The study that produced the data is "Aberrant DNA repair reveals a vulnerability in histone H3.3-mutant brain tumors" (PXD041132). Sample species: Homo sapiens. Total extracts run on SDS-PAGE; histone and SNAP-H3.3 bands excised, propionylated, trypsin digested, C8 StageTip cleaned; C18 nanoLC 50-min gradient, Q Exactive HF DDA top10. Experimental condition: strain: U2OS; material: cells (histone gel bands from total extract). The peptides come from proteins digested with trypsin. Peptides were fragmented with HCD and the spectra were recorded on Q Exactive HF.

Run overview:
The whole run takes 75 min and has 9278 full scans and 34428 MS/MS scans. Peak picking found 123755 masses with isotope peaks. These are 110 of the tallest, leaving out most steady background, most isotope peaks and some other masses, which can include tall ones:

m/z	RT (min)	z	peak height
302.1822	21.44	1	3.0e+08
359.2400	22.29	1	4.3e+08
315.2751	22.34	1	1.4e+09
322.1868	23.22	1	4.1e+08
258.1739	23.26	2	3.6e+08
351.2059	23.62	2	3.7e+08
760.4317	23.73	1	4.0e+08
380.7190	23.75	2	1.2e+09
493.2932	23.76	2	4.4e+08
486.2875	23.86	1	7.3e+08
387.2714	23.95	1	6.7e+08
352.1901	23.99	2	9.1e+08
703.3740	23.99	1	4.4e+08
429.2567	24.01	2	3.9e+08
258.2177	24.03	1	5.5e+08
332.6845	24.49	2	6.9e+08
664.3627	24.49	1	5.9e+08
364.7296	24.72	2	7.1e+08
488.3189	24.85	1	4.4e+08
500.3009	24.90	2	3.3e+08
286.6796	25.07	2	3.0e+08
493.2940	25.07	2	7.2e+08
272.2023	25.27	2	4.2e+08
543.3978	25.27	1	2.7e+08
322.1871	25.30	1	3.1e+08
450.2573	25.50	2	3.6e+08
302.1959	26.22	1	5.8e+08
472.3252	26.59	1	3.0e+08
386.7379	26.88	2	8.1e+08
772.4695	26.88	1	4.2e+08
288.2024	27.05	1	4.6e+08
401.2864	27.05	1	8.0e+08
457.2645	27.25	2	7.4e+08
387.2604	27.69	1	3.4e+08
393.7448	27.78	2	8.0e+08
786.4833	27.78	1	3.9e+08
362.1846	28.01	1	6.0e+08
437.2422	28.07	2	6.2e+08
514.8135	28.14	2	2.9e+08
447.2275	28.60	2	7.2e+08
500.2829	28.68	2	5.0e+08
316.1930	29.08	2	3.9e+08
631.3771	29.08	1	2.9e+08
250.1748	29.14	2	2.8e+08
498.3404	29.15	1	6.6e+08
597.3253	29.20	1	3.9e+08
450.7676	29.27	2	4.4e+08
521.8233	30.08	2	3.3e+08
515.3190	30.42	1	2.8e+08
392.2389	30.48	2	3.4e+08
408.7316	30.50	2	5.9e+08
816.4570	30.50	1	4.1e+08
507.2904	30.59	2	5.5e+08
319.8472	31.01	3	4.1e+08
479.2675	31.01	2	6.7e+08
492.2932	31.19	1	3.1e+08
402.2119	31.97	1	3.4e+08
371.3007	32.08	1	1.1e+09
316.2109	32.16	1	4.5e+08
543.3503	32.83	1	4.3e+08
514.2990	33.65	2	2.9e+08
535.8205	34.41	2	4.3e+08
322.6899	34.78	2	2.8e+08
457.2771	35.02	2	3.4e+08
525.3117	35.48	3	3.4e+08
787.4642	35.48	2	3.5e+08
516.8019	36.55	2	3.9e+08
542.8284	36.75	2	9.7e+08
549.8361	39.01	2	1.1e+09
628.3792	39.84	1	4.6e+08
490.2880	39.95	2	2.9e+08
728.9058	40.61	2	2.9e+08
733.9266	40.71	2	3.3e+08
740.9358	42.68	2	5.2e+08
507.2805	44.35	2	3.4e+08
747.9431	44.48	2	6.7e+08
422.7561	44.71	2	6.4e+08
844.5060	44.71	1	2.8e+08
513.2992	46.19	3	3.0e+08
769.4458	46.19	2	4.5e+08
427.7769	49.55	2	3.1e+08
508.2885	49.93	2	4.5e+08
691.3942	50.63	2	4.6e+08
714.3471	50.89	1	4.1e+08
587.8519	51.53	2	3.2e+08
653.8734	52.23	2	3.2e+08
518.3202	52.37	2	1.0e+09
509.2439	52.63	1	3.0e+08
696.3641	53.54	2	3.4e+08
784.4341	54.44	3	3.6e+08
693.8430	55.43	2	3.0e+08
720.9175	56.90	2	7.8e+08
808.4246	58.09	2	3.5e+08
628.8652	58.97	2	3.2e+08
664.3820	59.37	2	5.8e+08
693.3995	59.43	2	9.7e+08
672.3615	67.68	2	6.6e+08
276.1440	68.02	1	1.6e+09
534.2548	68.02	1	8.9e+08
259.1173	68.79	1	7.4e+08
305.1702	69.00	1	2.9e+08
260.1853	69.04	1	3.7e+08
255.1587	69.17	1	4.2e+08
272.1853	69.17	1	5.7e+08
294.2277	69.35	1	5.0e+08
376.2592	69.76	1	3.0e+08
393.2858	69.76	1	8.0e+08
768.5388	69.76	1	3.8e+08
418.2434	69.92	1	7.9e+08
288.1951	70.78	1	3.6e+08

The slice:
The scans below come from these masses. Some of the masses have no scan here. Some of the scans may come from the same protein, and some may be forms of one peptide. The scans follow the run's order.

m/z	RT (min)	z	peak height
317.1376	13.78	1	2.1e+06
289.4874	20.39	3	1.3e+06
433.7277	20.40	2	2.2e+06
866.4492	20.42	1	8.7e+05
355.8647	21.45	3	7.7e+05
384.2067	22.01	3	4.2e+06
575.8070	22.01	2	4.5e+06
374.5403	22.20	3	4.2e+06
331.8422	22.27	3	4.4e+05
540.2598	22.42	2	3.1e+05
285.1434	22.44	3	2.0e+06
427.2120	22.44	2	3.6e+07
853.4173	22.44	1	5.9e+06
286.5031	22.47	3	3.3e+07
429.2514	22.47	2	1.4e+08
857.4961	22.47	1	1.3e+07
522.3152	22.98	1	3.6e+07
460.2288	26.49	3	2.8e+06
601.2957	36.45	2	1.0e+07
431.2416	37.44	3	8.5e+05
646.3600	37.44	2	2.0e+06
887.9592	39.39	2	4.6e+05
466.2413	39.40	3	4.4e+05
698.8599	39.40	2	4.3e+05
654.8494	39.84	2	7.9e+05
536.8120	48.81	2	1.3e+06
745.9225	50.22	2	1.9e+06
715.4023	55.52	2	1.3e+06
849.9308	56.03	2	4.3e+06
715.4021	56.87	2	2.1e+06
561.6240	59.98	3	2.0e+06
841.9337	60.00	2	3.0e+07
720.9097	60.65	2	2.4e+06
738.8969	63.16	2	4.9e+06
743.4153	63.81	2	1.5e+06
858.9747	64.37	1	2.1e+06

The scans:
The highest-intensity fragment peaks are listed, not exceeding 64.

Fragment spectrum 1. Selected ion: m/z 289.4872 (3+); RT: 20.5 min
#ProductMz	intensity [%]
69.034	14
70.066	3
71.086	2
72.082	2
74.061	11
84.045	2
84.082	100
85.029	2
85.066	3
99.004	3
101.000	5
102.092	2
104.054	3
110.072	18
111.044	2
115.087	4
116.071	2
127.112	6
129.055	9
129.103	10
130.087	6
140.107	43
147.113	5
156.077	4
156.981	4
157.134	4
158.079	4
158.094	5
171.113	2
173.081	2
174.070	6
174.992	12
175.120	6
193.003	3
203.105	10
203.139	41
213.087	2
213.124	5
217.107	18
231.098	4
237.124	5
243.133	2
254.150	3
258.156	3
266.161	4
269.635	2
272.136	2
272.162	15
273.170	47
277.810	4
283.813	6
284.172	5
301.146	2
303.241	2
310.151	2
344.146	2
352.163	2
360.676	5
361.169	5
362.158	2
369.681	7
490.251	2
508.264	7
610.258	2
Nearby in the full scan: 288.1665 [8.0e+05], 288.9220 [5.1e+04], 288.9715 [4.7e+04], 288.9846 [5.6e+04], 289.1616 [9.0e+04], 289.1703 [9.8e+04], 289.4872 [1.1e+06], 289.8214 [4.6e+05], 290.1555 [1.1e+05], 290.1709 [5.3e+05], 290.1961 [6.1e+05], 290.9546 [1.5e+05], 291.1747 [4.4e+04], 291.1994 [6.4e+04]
Peptide call: KTESHHK
How sure: good
Fragment annotation: 74.061 = y(1)++; 84.045 = imm. E-H2O; 84.082 = imm. K-NH3; 110.072 = imm. H; 129.103 = y(1)-H2O; 130.087 = y(1)-NH3; 147.113 = y(1); 213.124 = b(2)-NH3; 266.161 = y(2)-H2O; 283.813 = precursor-NH3+++; 284.172 = y(2); 310.151 = y(5)-H2O++; 352.163 = b(6)-NH3++; 360.676 = b(6)++; 361.169 = y(6)-NH3++; 369.681 = y(6)++; 490.251 = y(4)-H2O; 508.264 = y(4)

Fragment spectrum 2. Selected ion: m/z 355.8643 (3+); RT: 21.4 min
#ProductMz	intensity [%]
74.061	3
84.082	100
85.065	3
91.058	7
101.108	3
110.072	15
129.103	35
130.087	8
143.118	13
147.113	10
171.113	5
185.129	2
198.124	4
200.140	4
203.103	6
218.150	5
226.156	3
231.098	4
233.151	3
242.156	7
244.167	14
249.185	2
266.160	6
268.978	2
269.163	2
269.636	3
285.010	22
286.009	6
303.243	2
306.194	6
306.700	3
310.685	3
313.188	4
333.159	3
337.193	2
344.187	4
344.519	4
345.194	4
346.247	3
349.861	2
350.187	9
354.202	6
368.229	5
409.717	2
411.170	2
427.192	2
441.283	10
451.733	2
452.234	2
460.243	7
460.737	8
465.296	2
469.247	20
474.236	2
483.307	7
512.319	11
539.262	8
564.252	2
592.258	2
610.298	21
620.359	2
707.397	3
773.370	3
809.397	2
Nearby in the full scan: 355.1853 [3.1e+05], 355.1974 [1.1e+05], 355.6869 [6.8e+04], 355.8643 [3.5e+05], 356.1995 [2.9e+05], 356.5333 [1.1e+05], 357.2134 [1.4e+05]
Relative to scan 1, this peptide measures about 199.13 Da heavier. Recurring here: scan 1's y(1) and y(1)++. Moved by the same mass, divided by the ion's charge: that scan's b(6)++ to 460.243 (b(8)++ here), y(2) to 483.307 (y(4) here), y(4) to 707.397 (y(6) here), y(6)++ to 469.247 (y(8)++ here).
Peptide call: KTESHHKAK
How sure: firm
Fragment annotation: 74.061 = y(1)++; 84.082 = imm. K-NH3; 101.108 = a(1); 110.072 = imm. H; 129.103 = y(1)-H2O; 130.087 = y(1)-NH3; 147.113 = y(1); 200.140 = y(2)-H2O; 218.150 = y(2); 242.156 = y(4)++; 310.685 = y(5)++; 345.194 = y(6)-H2O++; 346.247 = y(3); 349.861 = precursor-H2O+++; 350.187 = precursor-NH3+++; 354.202 = y(6)++; 409.717 = y(7)-H2O++; 451.733 = b(8)-NH3++; 452.234 = b(8)-NH3++ isotope; 460.243 = b(8)++; 460.737 = y(8)-NH3++; 465.296 = y(4)-H2O; 469.247 = y(8)++; 483.307 = y(4); 620.359 = y(5); 707.397 = y(6)

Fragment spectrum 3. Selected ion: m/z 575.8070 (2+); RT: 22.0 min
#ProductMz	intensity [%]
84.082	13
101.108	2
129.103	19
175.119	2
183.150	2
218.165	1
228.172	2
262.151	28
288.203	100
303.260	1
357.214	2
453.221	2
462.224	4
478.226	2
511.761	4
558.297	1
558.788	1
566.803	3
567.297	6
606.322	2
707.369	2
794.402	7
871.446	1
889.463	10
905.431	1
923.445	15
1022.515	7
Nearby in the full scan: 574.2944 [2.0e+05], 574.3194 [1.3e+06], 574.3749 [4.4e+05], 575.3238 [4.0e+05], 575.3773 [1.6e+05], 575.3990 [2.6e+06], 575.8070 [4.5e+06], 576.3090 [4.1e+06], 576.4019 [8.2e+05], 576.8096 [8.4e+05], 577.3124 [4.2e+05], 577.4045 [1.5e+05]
Peptide call: KVESTKTDSR
How sure: firm
Fragment annotation: 84.082 = imm. K-NH3; 101.108 = a(1); 175.119 = y(1); 228.172 = b(2); 262.151 = y(2); 357.214 = b(3); 453.221 = y(8)-H2O++; 462.224 = y(8)++; 478.226 = y(4); 511.761 = y(9)++; 566.803 = precursor-H2O++; 567.297 = precursor-NH3++; 606.322 = y(5); 707.369 = y(6); 794.402 = y(7); 871.446 = b(8)-H2O; 889.463 = b(8); 905.431 = y(8)-H2O; 923.445 = y(8); 1022.515 = y(9)

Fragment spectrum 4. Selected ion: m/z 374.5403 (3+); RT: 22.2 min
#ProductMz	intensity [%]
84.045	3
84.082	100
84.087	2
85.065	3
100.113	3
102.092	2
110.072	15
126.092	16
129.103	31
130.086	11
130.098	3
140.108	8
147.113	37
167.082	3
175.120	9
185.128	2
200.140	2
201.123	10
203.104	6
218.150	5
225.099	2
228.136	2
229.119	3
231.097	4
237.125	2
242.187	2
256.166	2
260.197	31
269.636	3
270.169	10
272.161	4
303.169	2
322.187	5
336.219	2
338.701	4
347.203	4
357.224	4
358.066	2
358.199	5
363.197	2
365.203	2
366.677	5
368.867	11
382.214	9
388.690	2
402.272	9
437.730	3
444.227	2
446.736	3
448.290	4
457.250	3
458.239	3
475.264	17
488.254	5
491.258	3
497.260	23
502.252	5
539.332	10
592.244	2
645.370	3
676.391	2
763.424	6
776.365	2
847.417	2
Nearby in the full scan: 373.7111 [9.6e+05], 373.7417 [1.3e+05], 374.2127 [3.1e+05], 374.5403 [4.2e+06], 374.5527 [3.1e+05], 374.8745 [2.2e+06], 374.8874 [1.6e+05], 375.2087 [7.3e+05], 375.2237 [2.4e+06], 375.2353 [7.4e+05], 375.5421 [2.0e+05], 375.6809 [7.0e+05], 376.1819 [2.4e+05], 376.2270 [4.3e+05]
Against scan 2, the neutral mass is about 56.03 Da heavier. The peaks in common include that scan's y(1) and y(2). Moved by the same mass, divided by the ion's charge: scan 2's b(8)++ to 488.254, y(3) to 402.272, y(4) to 539.332, y(4)++ to 270.169, y(5) to 676.391.
Peptide call: KTESHHK(prop)AK
How sure: good
Fragment annotation: 84.045 = imm. E-H2O; 84.082 = imm. K-NH3; 110.072 = imm. H; 129.103 = y(1)-H2O; 130.086 = y(1)-NH3; 147.113 = y(1); 200.140 = y(2)-H2O; 201.123 = y(2)-NH3; 218.150 = y(2); 270.169 = y(4)++; 338.701 = y(5)++; 368.867 = precursor-NH3+++; 382.214 = y(6)++; 402.272 = y(3); 437.730 = y(7)-H2O++; 444.227 = b(7)-NH3++; 446.736 = y(7)++; 488.254 = b(8)++; 497.260 = y(8)++; 539.332 = y(4); 676.391 = y(5); 763.424 = y(6)

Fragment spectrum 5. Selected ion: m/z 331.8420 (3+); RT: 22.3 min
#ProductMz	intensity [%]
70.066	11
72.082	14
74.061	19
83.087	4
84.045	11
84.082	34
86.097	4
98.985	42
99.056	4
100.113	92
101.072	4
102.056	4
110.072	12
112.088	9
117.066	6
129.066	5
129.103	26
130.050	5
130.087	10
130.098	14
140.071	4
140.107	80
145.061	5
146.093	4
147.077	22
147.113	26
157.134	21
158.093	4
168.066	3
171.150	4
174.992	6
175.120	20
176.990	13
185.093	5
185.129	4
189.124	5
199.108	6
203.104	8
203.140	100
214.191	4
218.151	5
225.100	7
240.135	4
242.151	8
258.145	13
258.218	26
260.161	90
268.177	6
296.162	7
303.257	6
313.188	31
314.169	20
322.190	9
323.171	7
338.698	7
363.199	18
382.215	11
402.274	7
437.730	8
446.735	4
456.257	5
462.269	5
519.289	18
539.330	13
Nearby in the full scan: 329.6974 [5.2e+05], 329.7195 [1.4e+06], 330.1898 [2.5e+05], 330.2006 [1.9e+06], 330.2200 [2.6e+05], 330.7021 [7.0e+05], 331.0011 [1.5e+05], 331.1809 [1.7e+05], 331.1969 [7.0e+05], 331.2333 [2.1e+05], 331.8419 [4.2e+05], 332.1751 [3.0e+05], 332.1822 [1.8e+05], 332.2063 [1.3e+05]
Peptide call: TESHHK(prop)AK
How sure: tentative
Fragment annotation: 74.061 = y(1)++; 84.045 = imm. E-H2O; 84.082 = imm. K-NH3; 102.056 = imm. E; 110.072 = imm. H; 129.103 = y(1)-H2O; 130.087 = y(1)-NH3; 147.113 = y(1); 203.104 = a(2); 218.151 = y(2); 338.698 = y(5)++; 382.215 = y(6)++; 402.274 = y(3); 437.730 = y(7)-H2O++; 446.735 = y(7)++; 539.330 = y(4)

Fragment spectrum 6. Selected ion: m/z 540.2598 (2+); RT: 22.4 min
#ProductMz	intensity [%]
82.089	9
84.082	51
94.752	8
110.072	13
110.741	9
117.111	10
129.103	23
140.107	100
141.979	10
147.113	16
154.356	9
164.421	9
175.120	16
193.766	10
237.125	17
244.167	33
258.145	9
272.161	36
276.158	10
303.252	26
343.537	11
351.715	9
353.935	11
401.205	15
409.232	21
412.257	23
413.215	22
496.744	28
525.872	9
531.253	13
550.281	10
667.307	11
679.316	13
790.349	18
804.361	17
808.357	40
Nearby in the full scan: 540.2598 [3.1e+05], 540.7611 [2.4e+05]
Peptide call: SK(prop)EEHHEK
How sure: good
Fragment annotation: 84.082 = imm. K-NH3; 110.072 = imm. H; 129.103 = y(1)-H2O; 147.113 = y(1); 244.167 = a(2); 258.145 = y(2)-H2O; 272.161 = b(2); 276.158 = y(2); 401.205 = b(3); 413.215 = y(3); 496.744 = y(7)++; 531.253 = precursor-H2O++; 550.281 = y(4); 667.307 = b(5); 679.316 = y(5); 790.349 = y(6)-H2O; 804.361 = b(6); 808.357 = y(6)

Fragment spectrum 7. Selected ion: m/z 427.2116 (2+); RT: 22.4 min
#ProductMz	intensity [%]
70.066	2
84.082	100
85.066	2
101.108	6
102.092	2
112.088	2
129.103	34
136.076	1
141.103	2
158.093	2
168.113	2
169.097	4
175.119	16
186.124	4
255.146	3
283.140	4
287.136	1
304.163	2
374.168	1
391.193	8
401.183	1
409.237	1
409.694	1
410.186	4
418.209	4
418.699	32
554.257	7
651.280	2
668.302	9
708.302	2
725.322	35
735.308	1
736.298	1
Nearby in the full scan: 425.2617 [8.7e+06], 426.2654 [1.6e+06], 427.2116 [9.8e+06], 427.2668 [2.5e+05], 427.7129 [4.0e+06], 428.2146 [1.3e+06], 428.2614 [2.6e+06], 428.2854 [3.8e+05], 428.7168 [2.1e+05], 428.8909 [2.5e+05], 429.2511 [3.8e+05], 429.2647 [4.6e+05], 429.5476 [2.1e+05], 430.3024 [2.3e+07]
Peptide call: KGNYSER
How sure: firm
Fragment annotation: 84.082 = imm. K-NH3; 101.108 = a(1); 112.088 = imm. R-NH3; 136.076 = imm. Y; 158.093 = y(1)-NH3; 168.113 = b(2)-H2O; 169.097 = b(2)-NH3; 175.119 = y(1); 186.124 = b(2); 283.140 = b(3)-NH3; 287.136 = y(2)-NH3; 304.163 = y(2); 374.168 = y(3)-NH3; 391.193 = y(3); 418.209 = precursor-H2O++; 418.699 = precursor-NH3++; 554.257 = y(4); 651.280 = y(5)-NH3; 668.302 = y(5); 708.302 = y(6)-NH3; 725.322 = y(6)

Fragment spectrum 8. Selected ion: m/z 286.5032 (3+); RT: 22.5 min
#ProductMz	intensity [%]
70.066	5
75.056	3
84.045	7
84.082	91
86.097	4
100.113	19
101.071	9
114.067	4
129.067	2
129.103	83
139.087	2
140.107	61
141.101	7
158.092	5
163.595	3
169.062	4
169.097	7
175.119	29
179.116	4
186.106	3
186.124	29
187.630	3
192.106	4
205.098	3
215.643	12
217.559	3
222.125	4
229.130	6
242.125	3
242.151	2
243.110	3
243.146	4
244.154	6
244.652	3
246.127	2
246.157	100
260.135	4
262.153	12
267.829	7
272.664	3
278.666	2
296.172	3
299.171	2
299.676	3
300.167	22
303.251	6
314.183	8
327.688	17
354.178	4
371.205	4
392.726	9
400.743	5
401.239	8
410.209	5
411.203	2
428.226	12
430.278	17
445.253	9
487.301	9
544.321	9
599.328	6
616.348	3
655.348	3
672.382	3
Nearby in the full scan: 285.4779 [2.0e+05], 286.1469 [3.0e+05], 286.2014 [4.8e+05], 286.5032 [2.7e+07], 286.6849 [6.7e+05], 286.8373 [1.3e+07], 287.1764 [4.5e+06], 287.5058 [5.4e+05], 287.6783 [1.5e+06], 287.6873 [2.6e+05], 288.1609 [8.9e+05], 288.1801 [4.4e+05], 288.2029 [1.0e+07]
Peptide call: GKQGGK(prop)AR
How sure: good
Fragment annotation: 84.045 = imm. Q-NH3; 84.082 = imm. K-NH3; 101.071 = imm. Q; 158.092 = y(1)-NH3; 169.097 = b(2)-NH3; 175.119 = y(1); 186.106 = b(4)++; 186.124 = b(2); 215.643 = y(3)++; 229.130 = y(2)-NH3; 243.110 = internal QGG; 244.154 = y(4)++; 246.157 = y(2); 272.664 = y(5)++; 296.172 = b(3)-H2O; 299.171 = internal GGK(prop); 314.183 = b(3); 354.178 = b(4)-NH3; 371.205 = b(4); 400.743 = y(7)++; 411.203 = b(5)-NH3; 428.226 = b(5); 430.278 = y(3); 487.301 = y(4); 544.321 = y(5); 655.348 = y(6)-NH3; 672.382 = y(6)

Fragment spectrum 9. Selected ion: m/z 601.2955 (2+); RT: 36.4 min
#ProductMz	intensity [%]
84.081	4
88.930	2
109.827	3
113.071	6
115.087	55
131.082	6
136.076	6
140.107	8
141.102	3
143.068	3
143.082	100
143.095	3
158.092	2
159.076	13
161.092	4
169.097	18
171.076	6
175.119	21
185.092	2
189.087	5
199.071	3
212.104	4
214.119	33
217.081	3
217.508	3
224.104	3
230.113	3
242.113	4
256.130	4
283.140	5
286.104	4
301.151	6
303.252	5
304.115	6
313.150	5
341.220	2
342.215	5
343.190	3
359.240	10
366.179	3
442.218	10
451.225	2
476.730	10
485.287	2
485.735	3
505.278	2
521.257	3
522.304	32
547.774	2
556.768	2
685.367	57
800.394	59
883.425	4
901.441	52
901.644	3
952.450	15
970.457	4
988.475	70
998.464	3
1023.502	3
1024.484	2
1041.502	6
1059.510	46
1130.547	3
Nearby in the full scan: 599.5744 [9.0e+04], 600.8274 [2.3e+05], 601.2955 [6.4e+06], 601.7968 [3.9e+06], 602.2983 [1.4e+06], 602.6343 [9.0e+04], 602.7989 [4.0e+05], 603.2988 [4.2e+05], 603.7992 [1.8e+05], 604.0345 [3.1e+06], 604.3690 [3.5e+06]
Peptide call: AAASTDYYK(prop)R
How sure: good
Fragment annotation: 115.087 = a(2); 131.082 = internal AS-CO; 136.076 = imm. Y; 143.082 = b(2); 158.092 = y(1)-NH3; 159.076 = internal AS; 161.092 = internal ST-CO; 171.076 = internal ST-H2O; 175.119 = y(1); 189.087 = internal ST; 199.071 = internal TD-H2O; 212.104 = internal AAS-H2O; 214.119 = b(3); 217.081 = internal TD; 230.113 = internal AAS; 283.140 = b(4)-H2O; 286.104 = internal STD-H2O; 301.151 = b(4); 304.115 = internal STD; 342.215 = y(2)-NH3; 359.240 = y(2); 442.218 = y(6)-H2O++; 451.225 = y(6)++; 485.735 = y(7)-H2O++; 505.278 = y(3)-NH3; 521.257 = y(8)-H2O++; 522.304 = y(3); 556.768 = y(9)-H2O++; 685.367 = y(4); 800.394 = y(5); 883.425 = y(6)-H2O; 901.441 = y(6); 970.457 = y(7)-H2O; 988.475 = y(7); 1041.502 = y(8)-H2O; 1059.510 = y(8); 1130.547 = y(9)

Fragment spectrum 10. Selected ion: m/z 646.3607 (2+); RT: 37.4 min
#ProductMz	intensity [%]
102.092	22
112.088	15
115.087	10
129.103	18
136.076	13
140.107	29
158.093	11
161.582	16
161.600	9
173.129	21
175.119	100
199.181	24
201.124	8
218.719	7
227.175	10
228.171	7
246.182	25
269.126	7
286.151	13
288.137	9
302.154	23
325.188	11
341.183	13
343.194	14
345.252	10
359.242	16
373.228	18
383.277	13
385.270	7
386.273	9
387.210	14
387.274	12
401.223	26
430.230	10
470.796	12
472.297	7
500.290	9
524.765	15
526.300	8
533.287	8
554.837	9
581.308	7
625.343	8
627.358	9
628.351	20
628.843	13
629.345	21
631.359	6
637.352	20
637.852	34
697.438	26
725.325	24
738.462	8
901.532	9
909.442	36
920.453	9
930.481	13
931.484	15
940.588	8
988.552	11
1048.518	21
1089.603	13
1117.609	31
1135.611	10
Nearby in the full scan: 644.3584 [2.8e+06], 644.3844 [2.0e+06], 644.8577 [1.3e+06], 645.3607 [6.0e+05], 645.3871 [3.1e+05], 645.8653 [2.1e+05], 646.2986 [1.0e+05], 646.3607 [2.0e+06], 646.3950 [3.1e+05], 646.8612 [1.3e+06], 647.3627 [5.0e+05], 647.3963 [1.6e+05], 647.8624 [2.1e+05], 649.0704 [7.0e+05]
Peptide call: LLRK(prop)GNYSER
How sure: good
Fragment annotation: 112.088 = imm. R-NH3; 136.076 = imm. Y; 158.093 = y(1)-NH3; 175.119 = y(1); 199.181 = a(2); 227.175 = b(2); 286.151 = y(2)-H2O; 383.277 = b(3); 524.765 = y(8)-NH3++; 581.308 = y(9)-NH3++; 637.352 = precursor-H2O++; 637.852 = precursor-NH3++; 725.325 = y(6); 738.462 = b(6); 901.532 = b(7); 909.442 = y(7); 988.552 = b(8); 1048.518 = y(8)-NH3; 1089.603 = a(9); 1117.609 = b(9)

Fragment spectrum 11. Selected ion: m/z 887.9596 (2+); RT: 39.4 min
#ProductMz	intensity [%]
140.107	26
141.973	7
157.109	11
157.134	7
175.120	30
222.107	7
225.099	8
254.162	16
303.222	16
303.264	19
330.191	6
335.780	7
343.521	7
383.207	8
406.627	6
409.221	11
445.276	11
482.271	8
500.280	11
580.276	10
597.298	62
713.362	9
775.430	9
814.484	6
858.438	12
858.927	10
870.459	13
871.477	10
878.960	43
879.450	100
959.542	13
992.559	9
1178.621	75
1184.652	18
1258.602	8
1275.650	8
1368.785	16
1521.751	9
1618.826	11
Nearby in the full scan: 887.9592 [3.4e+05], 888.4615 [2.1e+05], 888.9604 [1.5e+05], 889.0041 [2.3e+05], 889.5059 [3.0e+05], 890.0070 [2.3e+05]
Peptide call: RPEVDGEK(prop)YQK(prop)GTR
How sure: fair
Fragment annotation: 157.109 = y(1)-H2O; 175.120 = y(1); 254.162 = b(2); 383.207 = b(3); 482.271 = b(4); 500.280 = y(4)-NH3; 580.276 = b(5)-NH3; 597.298 = b(5); 713.362 = b(11)-NH3++; 878.960 = precursor-H2O++; 879.450 = precursor-NH3++; 992.559 = y(7); 1178.621 = y(9); 1258.602 = b(10); 1275.650 = y(10)-H2O; 1521.751 = y(12); 1618.826 = y(13)

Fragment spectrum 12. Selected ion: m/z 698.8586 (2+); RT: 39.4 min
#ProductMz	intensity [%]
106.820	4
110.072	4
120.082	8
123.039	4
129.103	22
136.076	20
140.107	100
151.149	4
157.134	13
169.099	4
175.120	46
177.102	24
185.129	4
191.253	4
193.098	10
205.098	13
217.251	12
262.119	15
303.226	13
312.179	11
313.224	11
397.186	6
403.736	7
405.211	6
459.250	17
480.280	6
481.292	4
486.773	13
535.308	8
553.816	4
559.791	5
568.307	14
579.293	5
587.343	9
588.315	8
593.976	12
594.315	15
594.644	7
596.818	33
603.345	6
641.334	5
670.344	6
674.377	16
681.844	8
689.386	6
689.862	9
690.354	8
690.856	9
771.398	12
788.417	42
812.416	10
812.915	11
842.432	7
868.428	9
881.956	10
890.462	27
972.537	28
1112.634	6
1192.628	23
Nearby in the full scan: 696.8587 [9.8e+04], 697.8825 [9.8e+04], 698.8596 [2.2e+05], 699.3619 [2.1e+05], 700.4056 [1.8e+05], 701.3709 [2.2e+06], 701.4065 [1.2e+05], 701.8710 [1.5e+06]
Peptide call: GFGYK(prop)NSKFHR
How sure: good
Fragment annotation: 110.072 = imm. H; 120.082 = imm. F; 136.076 = imm. Y; 175.120 = y(1); 177.102 = a(2); 205.098 = b(2); 262.119 = b(3); 312.179 = y(2); 397.186 = b(7)-NH3++; 405.211 = internal GYK(prop); 459.250 = y(3); 486.773 = y(7)++; 559.791 = y(8)-NH3++; 568.307 = y(8)++; 587.343 = y(4); 596.818 = y(9)++; 670.344 = y(10)++; 674.377 = y(5); 689.862 = precursor-H2O++; 690.354 = precursor-NH3++; 690.856 = precursor-NH3++ isotope; 771.398 = y(6)-NH3; 788.417 = y(6); 972.537 = y(7); 1192.628 = y(9)

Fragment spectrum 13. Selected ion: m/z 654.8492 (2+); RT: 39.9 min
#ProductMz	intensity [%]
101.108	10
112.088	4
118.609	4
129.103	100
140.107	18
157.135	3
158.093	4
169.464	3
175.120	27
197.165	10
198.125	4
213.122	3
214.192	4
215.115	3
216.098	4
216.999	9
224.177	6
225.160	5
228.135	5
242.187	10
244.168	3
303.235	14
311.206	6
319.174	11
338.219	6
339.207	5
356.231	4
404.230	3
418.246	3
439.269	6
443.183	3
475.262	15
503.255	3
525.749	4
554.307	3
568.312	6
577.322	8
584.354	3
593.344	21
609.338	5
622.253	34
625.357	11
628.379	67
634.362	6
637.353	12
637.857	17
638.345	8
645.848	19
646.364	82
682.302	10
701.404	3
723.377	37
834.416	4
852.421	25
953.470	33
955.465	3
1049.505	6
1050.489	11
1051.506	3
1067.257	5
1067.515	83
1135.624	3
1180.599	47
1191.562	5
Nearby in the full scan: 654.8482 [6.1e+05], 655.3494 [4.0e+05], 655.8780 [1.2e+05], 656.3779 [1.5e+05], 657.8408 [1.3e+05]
Peptide call: KLNTETFGVSGR
How sure: firm
Fragment annotation: 101.108 = a(1); 112.088 = imm. R-NH3; 158.093 = y(1)-NH3; 175.120 = y(1); 214.192 = a(2); 215.115 = y(2)-NH3; 216.098 = internal NT; 224.177 = b(2)-H2O; 225.160 = b(2)-NH3; 228.135 = internal LN; 242.187 = b(2); 319.174 = y(3); 338.219 = b(3)-H2O; 339.207 = b(3)-NH3; 356.231 = b(3); 418.246 = y(4); 439.269 = b(4)-H2O; 475.262 = y(5); 525.749 = y(10)-NH3++; 568.312 = b(5)-H2O; 645.848 = precursor-H2O++; 723.377 = y(7); 834.416 = y(8)-H2O; 852.421 = y(8); 953.470 = y(9); 1049.505 = y(10)-H2O; 1050.489 = y(10)-NH3; 1067.515 = y(10); 1180.599 = y(11)

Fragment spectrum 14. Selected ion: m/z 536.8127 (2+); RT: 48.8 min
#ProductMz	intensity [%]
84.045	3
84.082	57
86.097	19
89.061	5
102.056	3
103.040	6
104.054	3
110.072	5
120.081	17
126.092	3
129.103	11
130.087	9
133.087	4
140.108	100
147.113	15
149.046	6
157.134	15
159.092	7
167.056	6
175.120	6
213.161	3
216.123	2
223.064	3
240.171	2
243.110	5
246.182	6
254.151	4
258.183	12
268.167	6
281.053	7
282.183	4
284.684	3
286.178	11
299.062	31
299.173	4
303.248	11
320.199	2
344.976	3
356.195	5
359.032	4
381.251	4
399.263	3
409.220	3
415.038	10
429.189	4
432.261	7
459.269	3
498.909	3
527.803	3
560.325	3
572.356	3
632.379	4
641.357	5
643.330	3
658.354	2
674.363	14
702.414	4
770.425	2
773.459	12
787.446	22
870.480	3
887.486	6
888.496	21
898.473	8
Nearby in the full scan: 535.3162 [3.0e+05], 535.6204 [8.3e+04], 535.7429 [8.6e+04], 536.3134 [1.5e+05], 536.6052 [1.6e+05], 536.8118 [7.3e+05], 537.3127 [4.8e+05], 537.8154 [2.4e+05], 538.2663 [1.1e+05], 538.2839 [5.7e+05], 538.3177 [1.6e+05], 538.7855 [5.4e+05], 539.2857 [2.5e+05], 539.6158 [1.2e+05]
Peptide call: K(prop)TINQWVK
How sure: good
Fragment annotation: 84.045 = imm. Q-NH3; 84.082 = imm. K-NH3; 86.097 = imm. L/I; 129.103 = y(1)-H2O; 130.087 = y(1)-NH3; 147.113 = y(1); 157.134 = a(1); 159.092 = imm. W; 246.182 = y(2); 258.183 = a(2); 268.167 = b(2)-H2O; 286.178 = b(2); 356.195 = internal INQ; 381.251 = b(3)-H2O; 399.263 = b(3); 429.189 = internal NQW; 432.261 = y(3); 527.803 = precursor-H2O++; 560.325 = y(4); 641.357 = b(5); 674.363 = y(5); 770.425 = y(6)-NH3; 787.446 = y(6); 870.480 = y(7)-H2O; 888.496 = y(7)

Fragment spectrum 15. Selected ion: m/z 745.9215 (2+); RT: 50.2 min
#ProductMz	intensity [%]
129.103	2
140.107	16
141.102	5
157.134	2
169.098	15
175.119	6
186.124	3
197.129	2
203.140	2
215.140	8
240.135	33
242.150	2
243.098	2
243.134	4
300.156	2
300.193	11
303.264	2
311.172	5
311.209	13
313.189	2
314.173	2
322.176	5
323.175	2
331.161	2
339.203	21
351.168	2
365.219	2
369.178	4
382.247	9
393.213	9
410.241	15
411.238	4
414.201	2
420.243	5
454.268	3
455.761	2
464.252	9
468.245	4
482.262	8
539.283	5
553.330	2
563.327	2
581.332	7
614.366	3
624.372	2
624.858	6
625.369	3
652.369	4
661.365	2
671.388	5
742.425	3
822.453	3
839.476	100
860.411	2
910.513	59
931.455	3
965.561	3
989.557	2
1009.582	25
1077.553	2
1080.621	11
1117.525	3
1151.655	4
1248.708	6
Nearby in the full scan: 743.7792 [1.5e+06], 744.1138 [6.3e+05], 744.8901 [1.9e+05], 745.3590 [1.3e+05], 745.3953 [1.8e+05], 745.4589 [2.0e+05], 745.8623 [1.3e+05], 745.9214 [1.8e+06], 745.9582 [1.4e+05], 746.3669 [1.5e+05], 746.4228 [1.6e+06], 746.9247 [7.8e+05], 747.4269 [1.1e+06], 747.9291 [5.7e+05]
Peptide call: ELPAAVAPAGPASLAR
How sure: firm
Fragment annotation: 141.102 = internal PA-CO; 169.098 = internal PA; 175.119 = y(1); 215.140 = a(2); 240.135 = internal PAA; 242.150 = internal AAV; 243.134 = b(2); 313.189 = internal AAVA; 322.176 = b(3)-H2O; 323.175 = internal PAGP; 339.203 = internal PAAV; 393.213 = b(4)-H2O; 410.241 = internal PAAVA; 411.238 = y(9)-H2O++; 420.243 = y(9)++; 454.268 = a(5); 455.761 = y(10)++; 464.252 = b(5)-H2O; 482.262 = b(5); 581.332 = b(6); 614.366 = y(6); 624.372 = a(7); 624.858 = y(14)++; 652.369 = b(7); 671.388 = y(7); 742.425 = y(8); 822.453 = y(9)-NH3; 839.476 = y(9); 910.513 = y(10); 1009.582 = y(11); 1080.621 = y(12); 1151.655 = y(13); 1248.708 = y(14)

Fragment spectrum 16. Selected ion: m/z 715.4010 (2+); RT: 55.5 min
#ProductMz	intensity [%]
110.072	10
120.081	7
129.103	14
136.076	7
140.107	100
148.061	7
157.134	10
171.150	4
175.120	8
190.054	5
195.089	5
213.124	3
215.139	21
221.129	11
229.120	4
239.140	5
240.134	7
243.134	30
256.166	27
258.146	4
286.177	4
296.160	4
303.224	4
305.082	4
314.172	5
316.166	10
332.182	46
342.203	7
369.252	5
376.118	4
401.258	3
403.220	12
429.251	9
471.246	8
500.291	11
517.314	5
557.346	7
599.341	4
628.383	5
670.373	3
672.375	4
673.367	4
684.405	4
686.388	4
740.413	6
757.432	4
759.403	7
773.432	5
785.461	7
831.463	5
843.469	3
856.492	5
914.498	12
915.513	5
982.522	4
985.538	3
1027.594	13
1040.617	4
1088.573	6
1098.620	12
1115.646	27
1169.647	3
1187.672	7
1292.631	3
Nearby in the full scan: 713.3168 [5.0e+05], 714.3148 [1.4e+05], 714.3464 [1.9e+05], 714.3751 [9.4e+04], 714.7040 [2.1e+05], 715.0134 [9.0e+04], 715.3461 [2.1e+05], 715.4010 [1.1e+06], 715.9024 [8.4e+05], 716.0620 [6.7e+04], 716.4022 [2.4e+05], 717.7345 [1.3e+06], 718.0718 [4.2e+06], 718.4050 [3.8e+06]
Peptide call: IEVEKPFAIAK(prop)E
How sure: good
Fragment annotation: 120.081 = imm. F; 148.061 = y(1); 215.139 = a(2); 243.134 = b(2); 256.166 = internal AIA; 314.172 = y(2)-H2O; 316.166 = internal PFA; 332.182 = y(2); 342.203 = b(3); 369.252 = internal IAK(prop); 403.220 = y(3); 429.251 = internal PFAI; 471.246 = b(4); 500.291 = internal PFAIA; 599.341 = b(5); 684.405 = internal PFAIAK(prop); 831.463 = y(7); 843.469 = b(7); 914.498 = b(8); 1098.620 = b(10); 1187.672 = y(10)

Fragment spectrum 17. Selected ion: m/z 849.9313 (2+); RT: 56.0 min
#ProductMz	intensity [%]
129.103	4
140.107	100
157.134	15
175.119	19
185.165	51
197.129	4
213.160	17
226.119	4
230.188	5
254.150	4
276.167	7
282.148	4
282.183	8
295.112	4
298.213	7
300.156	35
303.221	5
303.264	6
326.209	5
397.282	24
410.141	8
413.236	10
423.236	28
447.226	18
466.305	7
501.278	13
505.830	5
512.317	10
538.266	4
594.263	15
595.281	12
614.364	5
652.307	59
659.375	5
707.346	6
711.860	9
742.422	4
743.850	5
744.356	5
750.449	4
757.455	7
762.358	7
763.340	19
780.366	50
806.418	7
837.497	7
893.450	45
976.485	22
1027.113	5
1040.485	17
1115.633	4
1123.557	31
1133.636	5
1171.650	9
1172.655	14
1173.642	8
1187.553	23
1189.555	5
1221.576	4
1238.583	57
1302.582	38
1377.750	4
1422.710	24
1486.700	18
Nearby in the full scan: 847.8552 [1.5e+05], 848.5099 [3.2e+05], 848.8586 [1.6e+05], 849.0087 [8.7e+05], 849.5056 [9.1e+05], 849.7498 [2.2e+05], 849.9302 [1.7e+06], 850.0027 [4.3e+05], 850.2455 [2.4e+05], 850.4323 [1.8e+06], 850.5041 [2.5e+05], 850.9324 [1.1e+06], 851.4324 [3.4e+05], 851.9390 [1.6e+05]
Peptide call: VIK(prop)DFM(ox)IQGGDFTR
How sure: good
Fragment annotation: 175.119 = y(1); 185.165 = a(2); 213.160 = b(2); 276.167 = y(2); 295.112 = internal FM(ox); 298.213 = internal IK(prop); 300.156 = internal K(prop)D; 397.282 = b(3); 410.141 = internal DFM(ox); 423.236 = y(3); 447.226 = y(8)++; 538.266 = y(4); 594.263 = internal K(prop)DFM(ox); 595.281 = y(5); 652.307 = y(6); 659.375 = b(5); 711.860 = y(12)-CH4SO++; 743.850 = y(12)++; 744.356 = y(12)++ isotope; 762.358 = y(7)-H2O; 763.340 = y(7)-NH3; 780.366 = y(7); 806.418 = b(6); 893.450 = y(8); 976.485 = y(9)-CH4SO; 1040.485 = y(9); 1123.557 = y(10)-CH4SO; 1187.553 = y(10); 1238.583 = y(11)-CH4SO; 1302.582 = y(11); 1422.710 = y(12)-CH4SO; 1486.700 = y(12)

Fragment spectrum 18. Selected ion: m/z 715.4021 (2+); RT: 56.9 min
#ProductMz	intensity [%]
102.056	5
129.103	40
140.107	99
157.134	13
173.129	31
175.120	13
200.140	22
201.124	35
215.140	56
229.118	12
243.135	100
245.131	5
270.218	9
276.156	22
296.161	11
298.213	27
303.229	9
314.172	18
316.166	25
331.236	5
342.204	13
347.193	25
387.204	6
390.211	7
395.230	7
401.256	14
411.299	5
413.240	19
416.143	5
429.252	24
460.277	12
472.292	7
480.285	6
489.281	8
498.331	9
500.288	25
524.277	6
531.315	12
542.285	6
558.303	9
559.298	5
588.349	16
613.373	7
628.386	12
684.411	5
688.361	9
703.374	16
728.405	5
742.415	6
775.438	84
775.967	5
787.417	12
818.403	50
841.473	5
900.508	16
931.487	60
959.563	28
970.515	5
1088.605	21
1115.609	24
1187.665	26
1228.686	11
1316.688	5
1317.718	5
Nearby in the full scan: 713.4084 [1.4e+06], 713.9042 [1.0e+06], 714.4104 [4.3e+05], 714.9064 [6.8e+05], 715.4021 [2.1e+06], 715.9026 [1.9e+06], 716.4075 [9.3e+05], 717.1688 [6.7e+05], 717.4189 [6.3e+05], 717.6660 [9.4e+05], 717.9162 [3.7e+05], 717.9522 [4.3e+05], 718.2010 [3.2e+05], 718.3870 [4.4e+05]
The same precursor as scan 16. A modification may sit on another residue here, which would move the fragments between the two sites. The peaks in common include that scan's b(2), b(3) and y(10).
Peptide call: IEVEK(prop)PFAIAKE
How sure: good
Fragment annotation: 102.056 = imm. E; 215.140 = a(2); 243.135 = b(2); 276.156 = y(2); 316.166 = internal PFA; 342.204 = b(3); 347.193 = y(3); 395.230 = internal VEK(prop)-H2O; 413.240 = internal VEK(prop); 429.252 = internal K(prop)PF; 460.277 = y(4); 480.285 = y(8)++; 500.288 = internal K(prop)PFA; 531.315 = y(5); 542.285 = internal EVEK(prop); 628.386 = internal PFAIAK; 775.438 = y(7); 959.563 = y(8); 970.515 = b(8); 1088.605 = y(9); 1187.665 = y(10)

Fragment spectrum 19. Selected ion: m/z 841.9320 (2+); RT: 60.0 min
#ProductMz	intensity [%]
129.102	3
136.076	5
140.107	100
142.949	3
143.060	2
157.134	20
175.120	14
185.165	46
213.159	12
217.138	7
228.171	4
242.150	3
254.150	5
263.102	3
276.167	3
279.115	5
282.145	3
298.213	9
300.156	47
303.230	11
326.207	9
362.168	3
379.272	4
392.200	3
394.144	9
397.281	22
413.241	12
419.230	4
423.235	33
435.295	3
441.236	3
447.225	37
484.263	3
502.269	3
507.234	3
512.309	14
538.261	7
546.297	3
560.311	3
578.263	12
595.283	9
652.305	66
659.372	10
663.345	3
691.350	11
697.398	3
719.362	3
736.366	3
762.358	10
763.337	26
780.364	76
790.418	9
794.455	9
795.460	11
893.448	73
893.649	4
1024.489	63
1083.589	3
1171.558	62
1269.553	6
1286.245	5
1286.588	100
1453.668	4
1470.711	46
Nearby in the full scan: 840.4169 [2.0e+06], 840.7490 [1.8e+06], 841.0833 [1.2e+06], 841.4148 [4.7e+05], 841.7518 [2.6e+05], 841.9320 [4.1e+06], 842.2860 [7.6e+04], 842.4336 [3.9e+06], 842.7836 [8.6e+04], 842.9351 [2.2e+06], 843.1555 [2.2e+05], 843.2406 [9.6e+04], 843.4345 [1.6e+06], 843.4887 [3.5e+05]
Compared with scan 17, this peptide measures about 16.00 Da lighter. Recurring here: scan 17's y(2), y(3), y(4), y(5), y(6), y(7), y(8) and y(8)++. Shifted by that mass: that scan's b(6) to 790.418, y(9) to 1024.489, y(10) to 1171.558, y(11) to 1286.588, y(12) to 1470.711.
Peptide call: VIK(prop)DFMIQGGDFTR
How sure: good
Fragment annotation: 175.120 = y(1); 185.165 = a(2); 213.159 = b(2); 242.150 = internal IQ; 263.102 = internal DF; 276.167 = y(2); 279.115 = internal FM; 298.213 = internal IK(prop); 300.156 = internal K(prop)D; 379.272 = b(3)-H2O; 392.200 = internal FMI; 394.144 = internal DFM; 397.281 = b(3); 413.241 = internal IK(prop)D; 423.235 = y(3); 447.225 = y(8)++; 512.309 = b(4); 538.261 = y(4); 560.311 = internal IK(prop)DF; 578.263 = y(5)-NH3; 595.283 = y(5); 652.305 = y(6); 659.372 = b(5); 762.358 = y(7)-H2O; 763.337 = y(7)-NH3; 780.364 = y(7); 790.418 = b(6); 893.448 = y(8); 1024.489 = y(9); 1171.558 = y(10); 1269.553 = y(11)-NH3; 1286.588 = y(11); 1453.668 = y(12)-NH3; 1470.711 = y(12)

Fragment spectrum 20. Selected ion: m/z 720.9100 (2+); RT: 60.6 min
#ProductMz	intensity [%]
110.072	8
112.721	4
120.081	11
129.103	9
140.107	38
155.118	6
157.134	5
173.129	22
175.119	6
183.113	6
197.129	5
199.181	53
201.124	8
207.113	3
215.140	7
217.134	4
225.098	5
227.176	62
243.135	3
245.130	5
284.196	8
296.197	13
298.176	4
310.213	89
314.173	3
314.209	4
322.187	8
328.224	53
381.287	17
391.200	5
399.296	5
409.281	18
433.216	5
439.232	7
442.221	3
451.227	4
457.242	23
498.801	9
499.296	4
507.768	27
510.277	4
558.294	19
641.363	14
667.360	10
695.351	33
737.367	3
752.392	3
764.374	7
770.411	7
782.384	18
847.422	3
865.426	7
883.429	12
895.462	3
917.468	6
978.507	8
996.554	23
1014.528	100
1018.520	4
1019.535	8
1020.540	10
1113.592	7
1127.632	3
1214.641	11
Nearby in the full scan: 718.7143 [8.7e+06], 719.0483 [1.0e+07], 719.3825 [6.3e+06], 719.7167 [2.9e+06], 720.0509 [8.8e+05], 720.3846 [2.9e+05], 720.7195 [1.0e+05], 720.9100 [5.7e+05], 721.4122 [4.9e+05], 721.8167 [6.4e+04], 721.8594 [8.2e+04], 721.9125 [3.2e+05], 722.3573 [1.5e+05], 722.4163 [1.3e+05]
Peptide call: LLTVPFEK(prop)HSTL
How sure: good
Fragment annotation: 110.072 = imm. H; 120.081 = imm. F; 173.129 = internal TV-CO; 183.113 = internal TV-H2O; 197.129 = internal VP; 199.181 = a(2); 201.124 = internal TV; 215.140 = y(2)-H2O; 217.134 = internal PF-CO; 225.098 = internal HS; 227.176 = b(2); 245.130 = internal PF; 296.197 = internal LTV-H2O; 298.176 = internal TVP; 310.213 = b(3)-H2O; 314.173 = internal EK(prop); 314.209 = internal LTV; 322.187 = internal K(prop)H; 328.224 = b(3); 409.281 = b(4)-H2O; 439.232 = y(4)-H2O; 457.242 = y(4); 507.768 = y(8)++; 558.294 = internal PFEK(prop); 641.363 = y(5); 695.351 = internal PFEK(prop)H; 752.392 = y(6)-H2O; 770.411 = y(6); 782.384 = internal PFEK(prop)HS; 917.468 = y(7); 1014.528 = y(8); 1113.592 = y(9); 1214.641 = y(10)

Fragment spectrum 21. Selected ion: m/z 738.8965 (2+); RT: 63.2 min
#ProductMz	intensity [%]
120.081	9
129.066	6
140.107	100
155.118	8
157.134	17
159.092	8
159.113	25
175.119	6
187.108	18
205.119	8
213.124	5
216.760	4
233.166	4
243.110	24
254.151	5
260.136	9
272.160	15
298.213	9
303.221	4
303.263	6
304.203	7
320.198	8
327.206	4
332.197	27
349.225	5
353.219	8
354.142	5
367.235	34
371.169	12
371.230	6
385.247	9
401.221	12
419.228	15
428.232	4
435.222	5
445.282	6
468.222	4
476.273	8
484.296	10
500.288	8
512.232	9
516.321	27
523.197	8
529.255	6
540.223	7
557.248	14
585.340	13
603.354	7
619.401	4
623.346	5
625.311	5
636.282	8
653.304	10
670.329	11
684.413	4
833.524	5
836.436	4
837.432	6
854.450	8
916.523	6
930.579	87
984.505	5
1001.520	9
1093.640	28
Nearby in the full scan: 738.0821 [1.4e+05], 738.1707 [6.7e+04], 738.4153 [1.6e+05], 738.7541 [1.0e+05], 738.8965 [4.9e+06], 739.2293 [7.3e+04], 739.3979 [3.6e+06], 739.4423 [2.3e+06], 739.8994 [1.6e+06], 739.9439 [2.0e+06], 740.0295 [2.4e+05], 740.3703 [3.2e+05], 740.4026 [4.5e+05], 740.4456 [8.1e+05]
Peptide call: GANQWIK(prop)FK(prop)SVS
How sure: good
Fragment annotation: 120.081 = imm. F; 129.066 = b(2); 159.092 = imm. W; 187.108 = y(2)-H2O; 205.119 = y(2); 243.110 = b(3); 353.219 = internal K(prop)SV-H2O; 354.142 = b(4)-NH3; 371.169 = b(4); 371.230 = internal K(prop)SV; 401.221 = internal FK(prop)S-H2O; 419.228 = internal FK(prop)S; 428.232 = internal QWI; 445.282 = internal IK(prop)F; 476.273 = y(4); 484.296 = internal WIK(prop); 516.321 = internal K(prop)FK(prop); 529.255 = a(5); 540.223 = b(5)-NH3; 557.248 = b(5); 603.354 = internal K(prop)FK(prop)S; 623.346 = y(5); 653.304 = b(6)-NH3; 670.329 = b(6); 836.436 = b(7)-H2O; 837.432 = b(7)-NH3; 854.450 = b(7); 984.505 = b(8)-NH3; 1001.520 = b(8)

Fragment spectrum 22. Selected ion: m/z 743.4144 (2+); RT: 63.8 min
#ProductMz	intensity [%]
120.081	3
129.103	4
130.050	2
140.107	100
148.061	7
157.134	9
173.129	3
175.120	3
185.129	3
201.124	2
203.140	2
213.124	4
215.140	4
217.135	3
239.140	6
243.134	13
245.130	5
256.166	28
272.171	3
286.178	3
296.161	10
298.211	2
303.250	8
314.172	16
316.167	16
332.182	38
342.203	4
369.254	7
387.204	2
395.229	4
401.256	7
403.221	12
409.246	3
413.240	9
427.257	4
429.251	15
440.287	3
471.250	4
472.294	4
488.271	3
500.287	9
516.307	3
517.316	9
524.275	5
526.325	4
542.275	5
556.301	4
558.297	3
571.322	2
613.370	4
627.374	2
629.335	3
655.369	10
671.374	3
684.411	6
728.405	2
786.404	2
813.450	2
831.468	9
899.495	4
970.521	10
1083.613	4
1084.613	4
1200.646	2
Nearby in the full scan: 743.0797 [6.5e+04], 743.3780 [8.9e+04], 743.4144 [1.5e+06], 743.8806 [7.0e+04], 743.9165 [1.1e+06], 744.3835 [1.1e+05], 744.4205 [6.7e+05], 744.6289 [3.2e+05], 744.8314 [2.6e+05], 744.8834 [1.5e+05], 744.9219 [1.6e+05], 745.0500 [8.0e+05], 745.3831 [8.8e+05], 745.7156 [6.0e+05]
Compared with scan 18, this peptide measures about 56.02 Da heavier. Shared peaks include scan 18's b(2), b(3) and b(8). Moved by the same mass: that scan's y(2) to 332.182, y(3) to 403.221, y(4) to 516.307, y(7) to 831.468.
Peptide call: IEVEK(prop)PFAIAK(prop)E
How sure: good
Fragment annotation: 120.081 = imm. F; 130.050 = y(1)-H2O; 148.061 = y(1); 215.140 = a(2); 243.134 = b(2); 256.166 = internal AIA; 314.172 = y(2)-H2O; 316.167 = internal PFA; 332.182 = y(2); 342.203 = b(3); 369.254 = internal IAK(prop); 395.229 = internal VEK(prop)-H2O; 403.221 = y(3); 413.240 = internal VEK(prop); 429.251 = internal K(prop)PF; 440.287 = internal AIAK(prop); 471.250 = b(4); 500.287 = internal K(prop)PFA; 516.307 = y(4); 558.297 = internal EK(prop)PF; 627.374 = a(5); 655.369 = b(5); 684.411 = internal PFAIAK(prop); 813.450 = y(7)-H2O; 831.468 = y(7); 899.495 = b(7); 970.521 = b(8); 1083.613 = b(9); 1084.613 = b(9) isotope

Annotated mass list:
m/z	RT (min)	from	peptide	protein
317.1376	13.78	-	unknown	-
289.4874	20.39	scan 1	KTESHHK	H2AC4 (or a close relative)
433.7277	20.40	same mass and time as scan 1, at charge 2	KTESHHK	H2AC4 (or a close relative)
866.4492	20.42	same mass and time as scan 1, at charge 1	KTESHHK	H2AC4 (or a close relative)
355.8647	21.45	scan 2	KTESHHKAK	H2AC4 (or a close relative)
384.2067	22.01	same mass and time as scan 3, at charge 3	KVESTKTDSR	PPIB
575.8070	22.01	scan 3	KVESTKTDSR	PPIB
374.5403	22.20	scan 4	KTESHHK(prop)AK	H2AC4 (or a close relative)
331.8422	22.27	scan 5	TESHHK(prop)AK (only a guess)	H2AC4 (or a close relative), if the peptide is right
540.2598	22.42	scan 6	SK(prop)EEHHEK	MRPS28
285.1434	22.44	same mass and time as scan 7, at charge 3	KGNYSER	H2AC4 (or a close relative)
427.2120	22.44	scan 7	KGNYSER	H2AC4 (or a close relative)
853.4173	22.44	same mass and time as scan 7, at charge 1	KGNYSER	H2AC4 (or a close relative)
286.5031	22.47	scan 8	GKQGGK(prop)AR	H2AC4 (or a close relative)
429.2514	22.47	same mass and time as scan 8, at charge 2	GKQGGK(prop)AR	H2AC4 (or a close relative)
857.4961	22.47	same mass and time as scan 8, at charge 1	GKQGGK(prop)AR	H2AC4 (or a close relative)
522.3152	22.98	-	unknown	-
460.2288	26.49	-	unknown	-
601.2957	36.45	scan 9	AAASTDYYK(prop)R	PDHA1
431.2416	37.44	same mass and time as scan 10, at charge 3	LLRK(prop)GNYSER	H2AC4 (or a close relative)
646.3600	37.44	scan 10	LLRK(prop)GNYSER	H2AC4 (or a close relative)
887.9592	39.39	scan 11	RPEVDGEK(prop)YQK(prop)GTR (uncertain)	MRPS28, if the peptide is right
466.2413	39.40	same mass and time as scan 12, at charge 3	GFGYK(prop)NSKFHR	PPIB
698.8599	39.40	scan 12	GFGYK(prop)NSKFHR	PPIB
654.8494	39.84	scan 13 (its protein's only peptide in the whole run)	KLNTETFGVSGR	LSM14B (rests on one peptide)
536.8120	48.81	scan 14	K(prop)TINQWVK	SERPINB1
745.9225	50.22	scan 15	ELPAAVAPAGPASLAR	PGLS
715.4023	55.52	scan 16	IEVEKPFAIAK(prop)E	PPIB
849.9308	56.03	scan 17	VIK(prop)DFM(ox)IQGGDFTR	PPIB
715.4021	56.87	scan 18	IEVEK(prop)PFAIAKE	PPIB
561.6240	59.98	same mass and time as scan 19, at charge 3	VIK(prop)DFMIQGGDFTR	PPIB
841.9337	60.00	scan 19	VIK(prop)DFMIQGGDFTR	PPIB
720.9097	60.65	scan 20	LLTVPFEK(prop)HSTL	PGLS
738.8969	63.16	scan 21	GANQWIK(prop)FK(prop)SVS	PDHA1
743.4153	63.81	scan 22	IEVEK(prop)PFAIAK(prop)E	PPIB
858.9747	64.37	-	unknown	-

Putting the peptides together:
- Scans 1, 2, 4, 7, 8 and 10: 5 peptides of Histone H2A type 1-B/E (H2AC4, P04908). These scans cover residues 5-12, 34-43 and 120-128 of its 130 residues. Each could also come from a close relative. Scan 5 may belong here too.
- Scans 3, 12, 16, 17, 18, 19 and 22: 4 peptides of Peptidyl-prolyl cis-trans isomerase B (PPIB, P23284). These scans cover residues 85-109, 181-190 and 205-216 of its 216 residues.
- Scans 9 and 21: 2 peptides of Pyruvate dehydrogenase E1 component subunit alpha, somatic form, mitochondrial (PDHA1, P08559). These scans cover residues 236-245 and 379-390 of its 390 residues.
- Scans 15 and 20: 2 peptides of 6-phosphogluconolactonase (PGLS, O95336). These scans cover residues 57-72 and 247-258 of its 258 residues.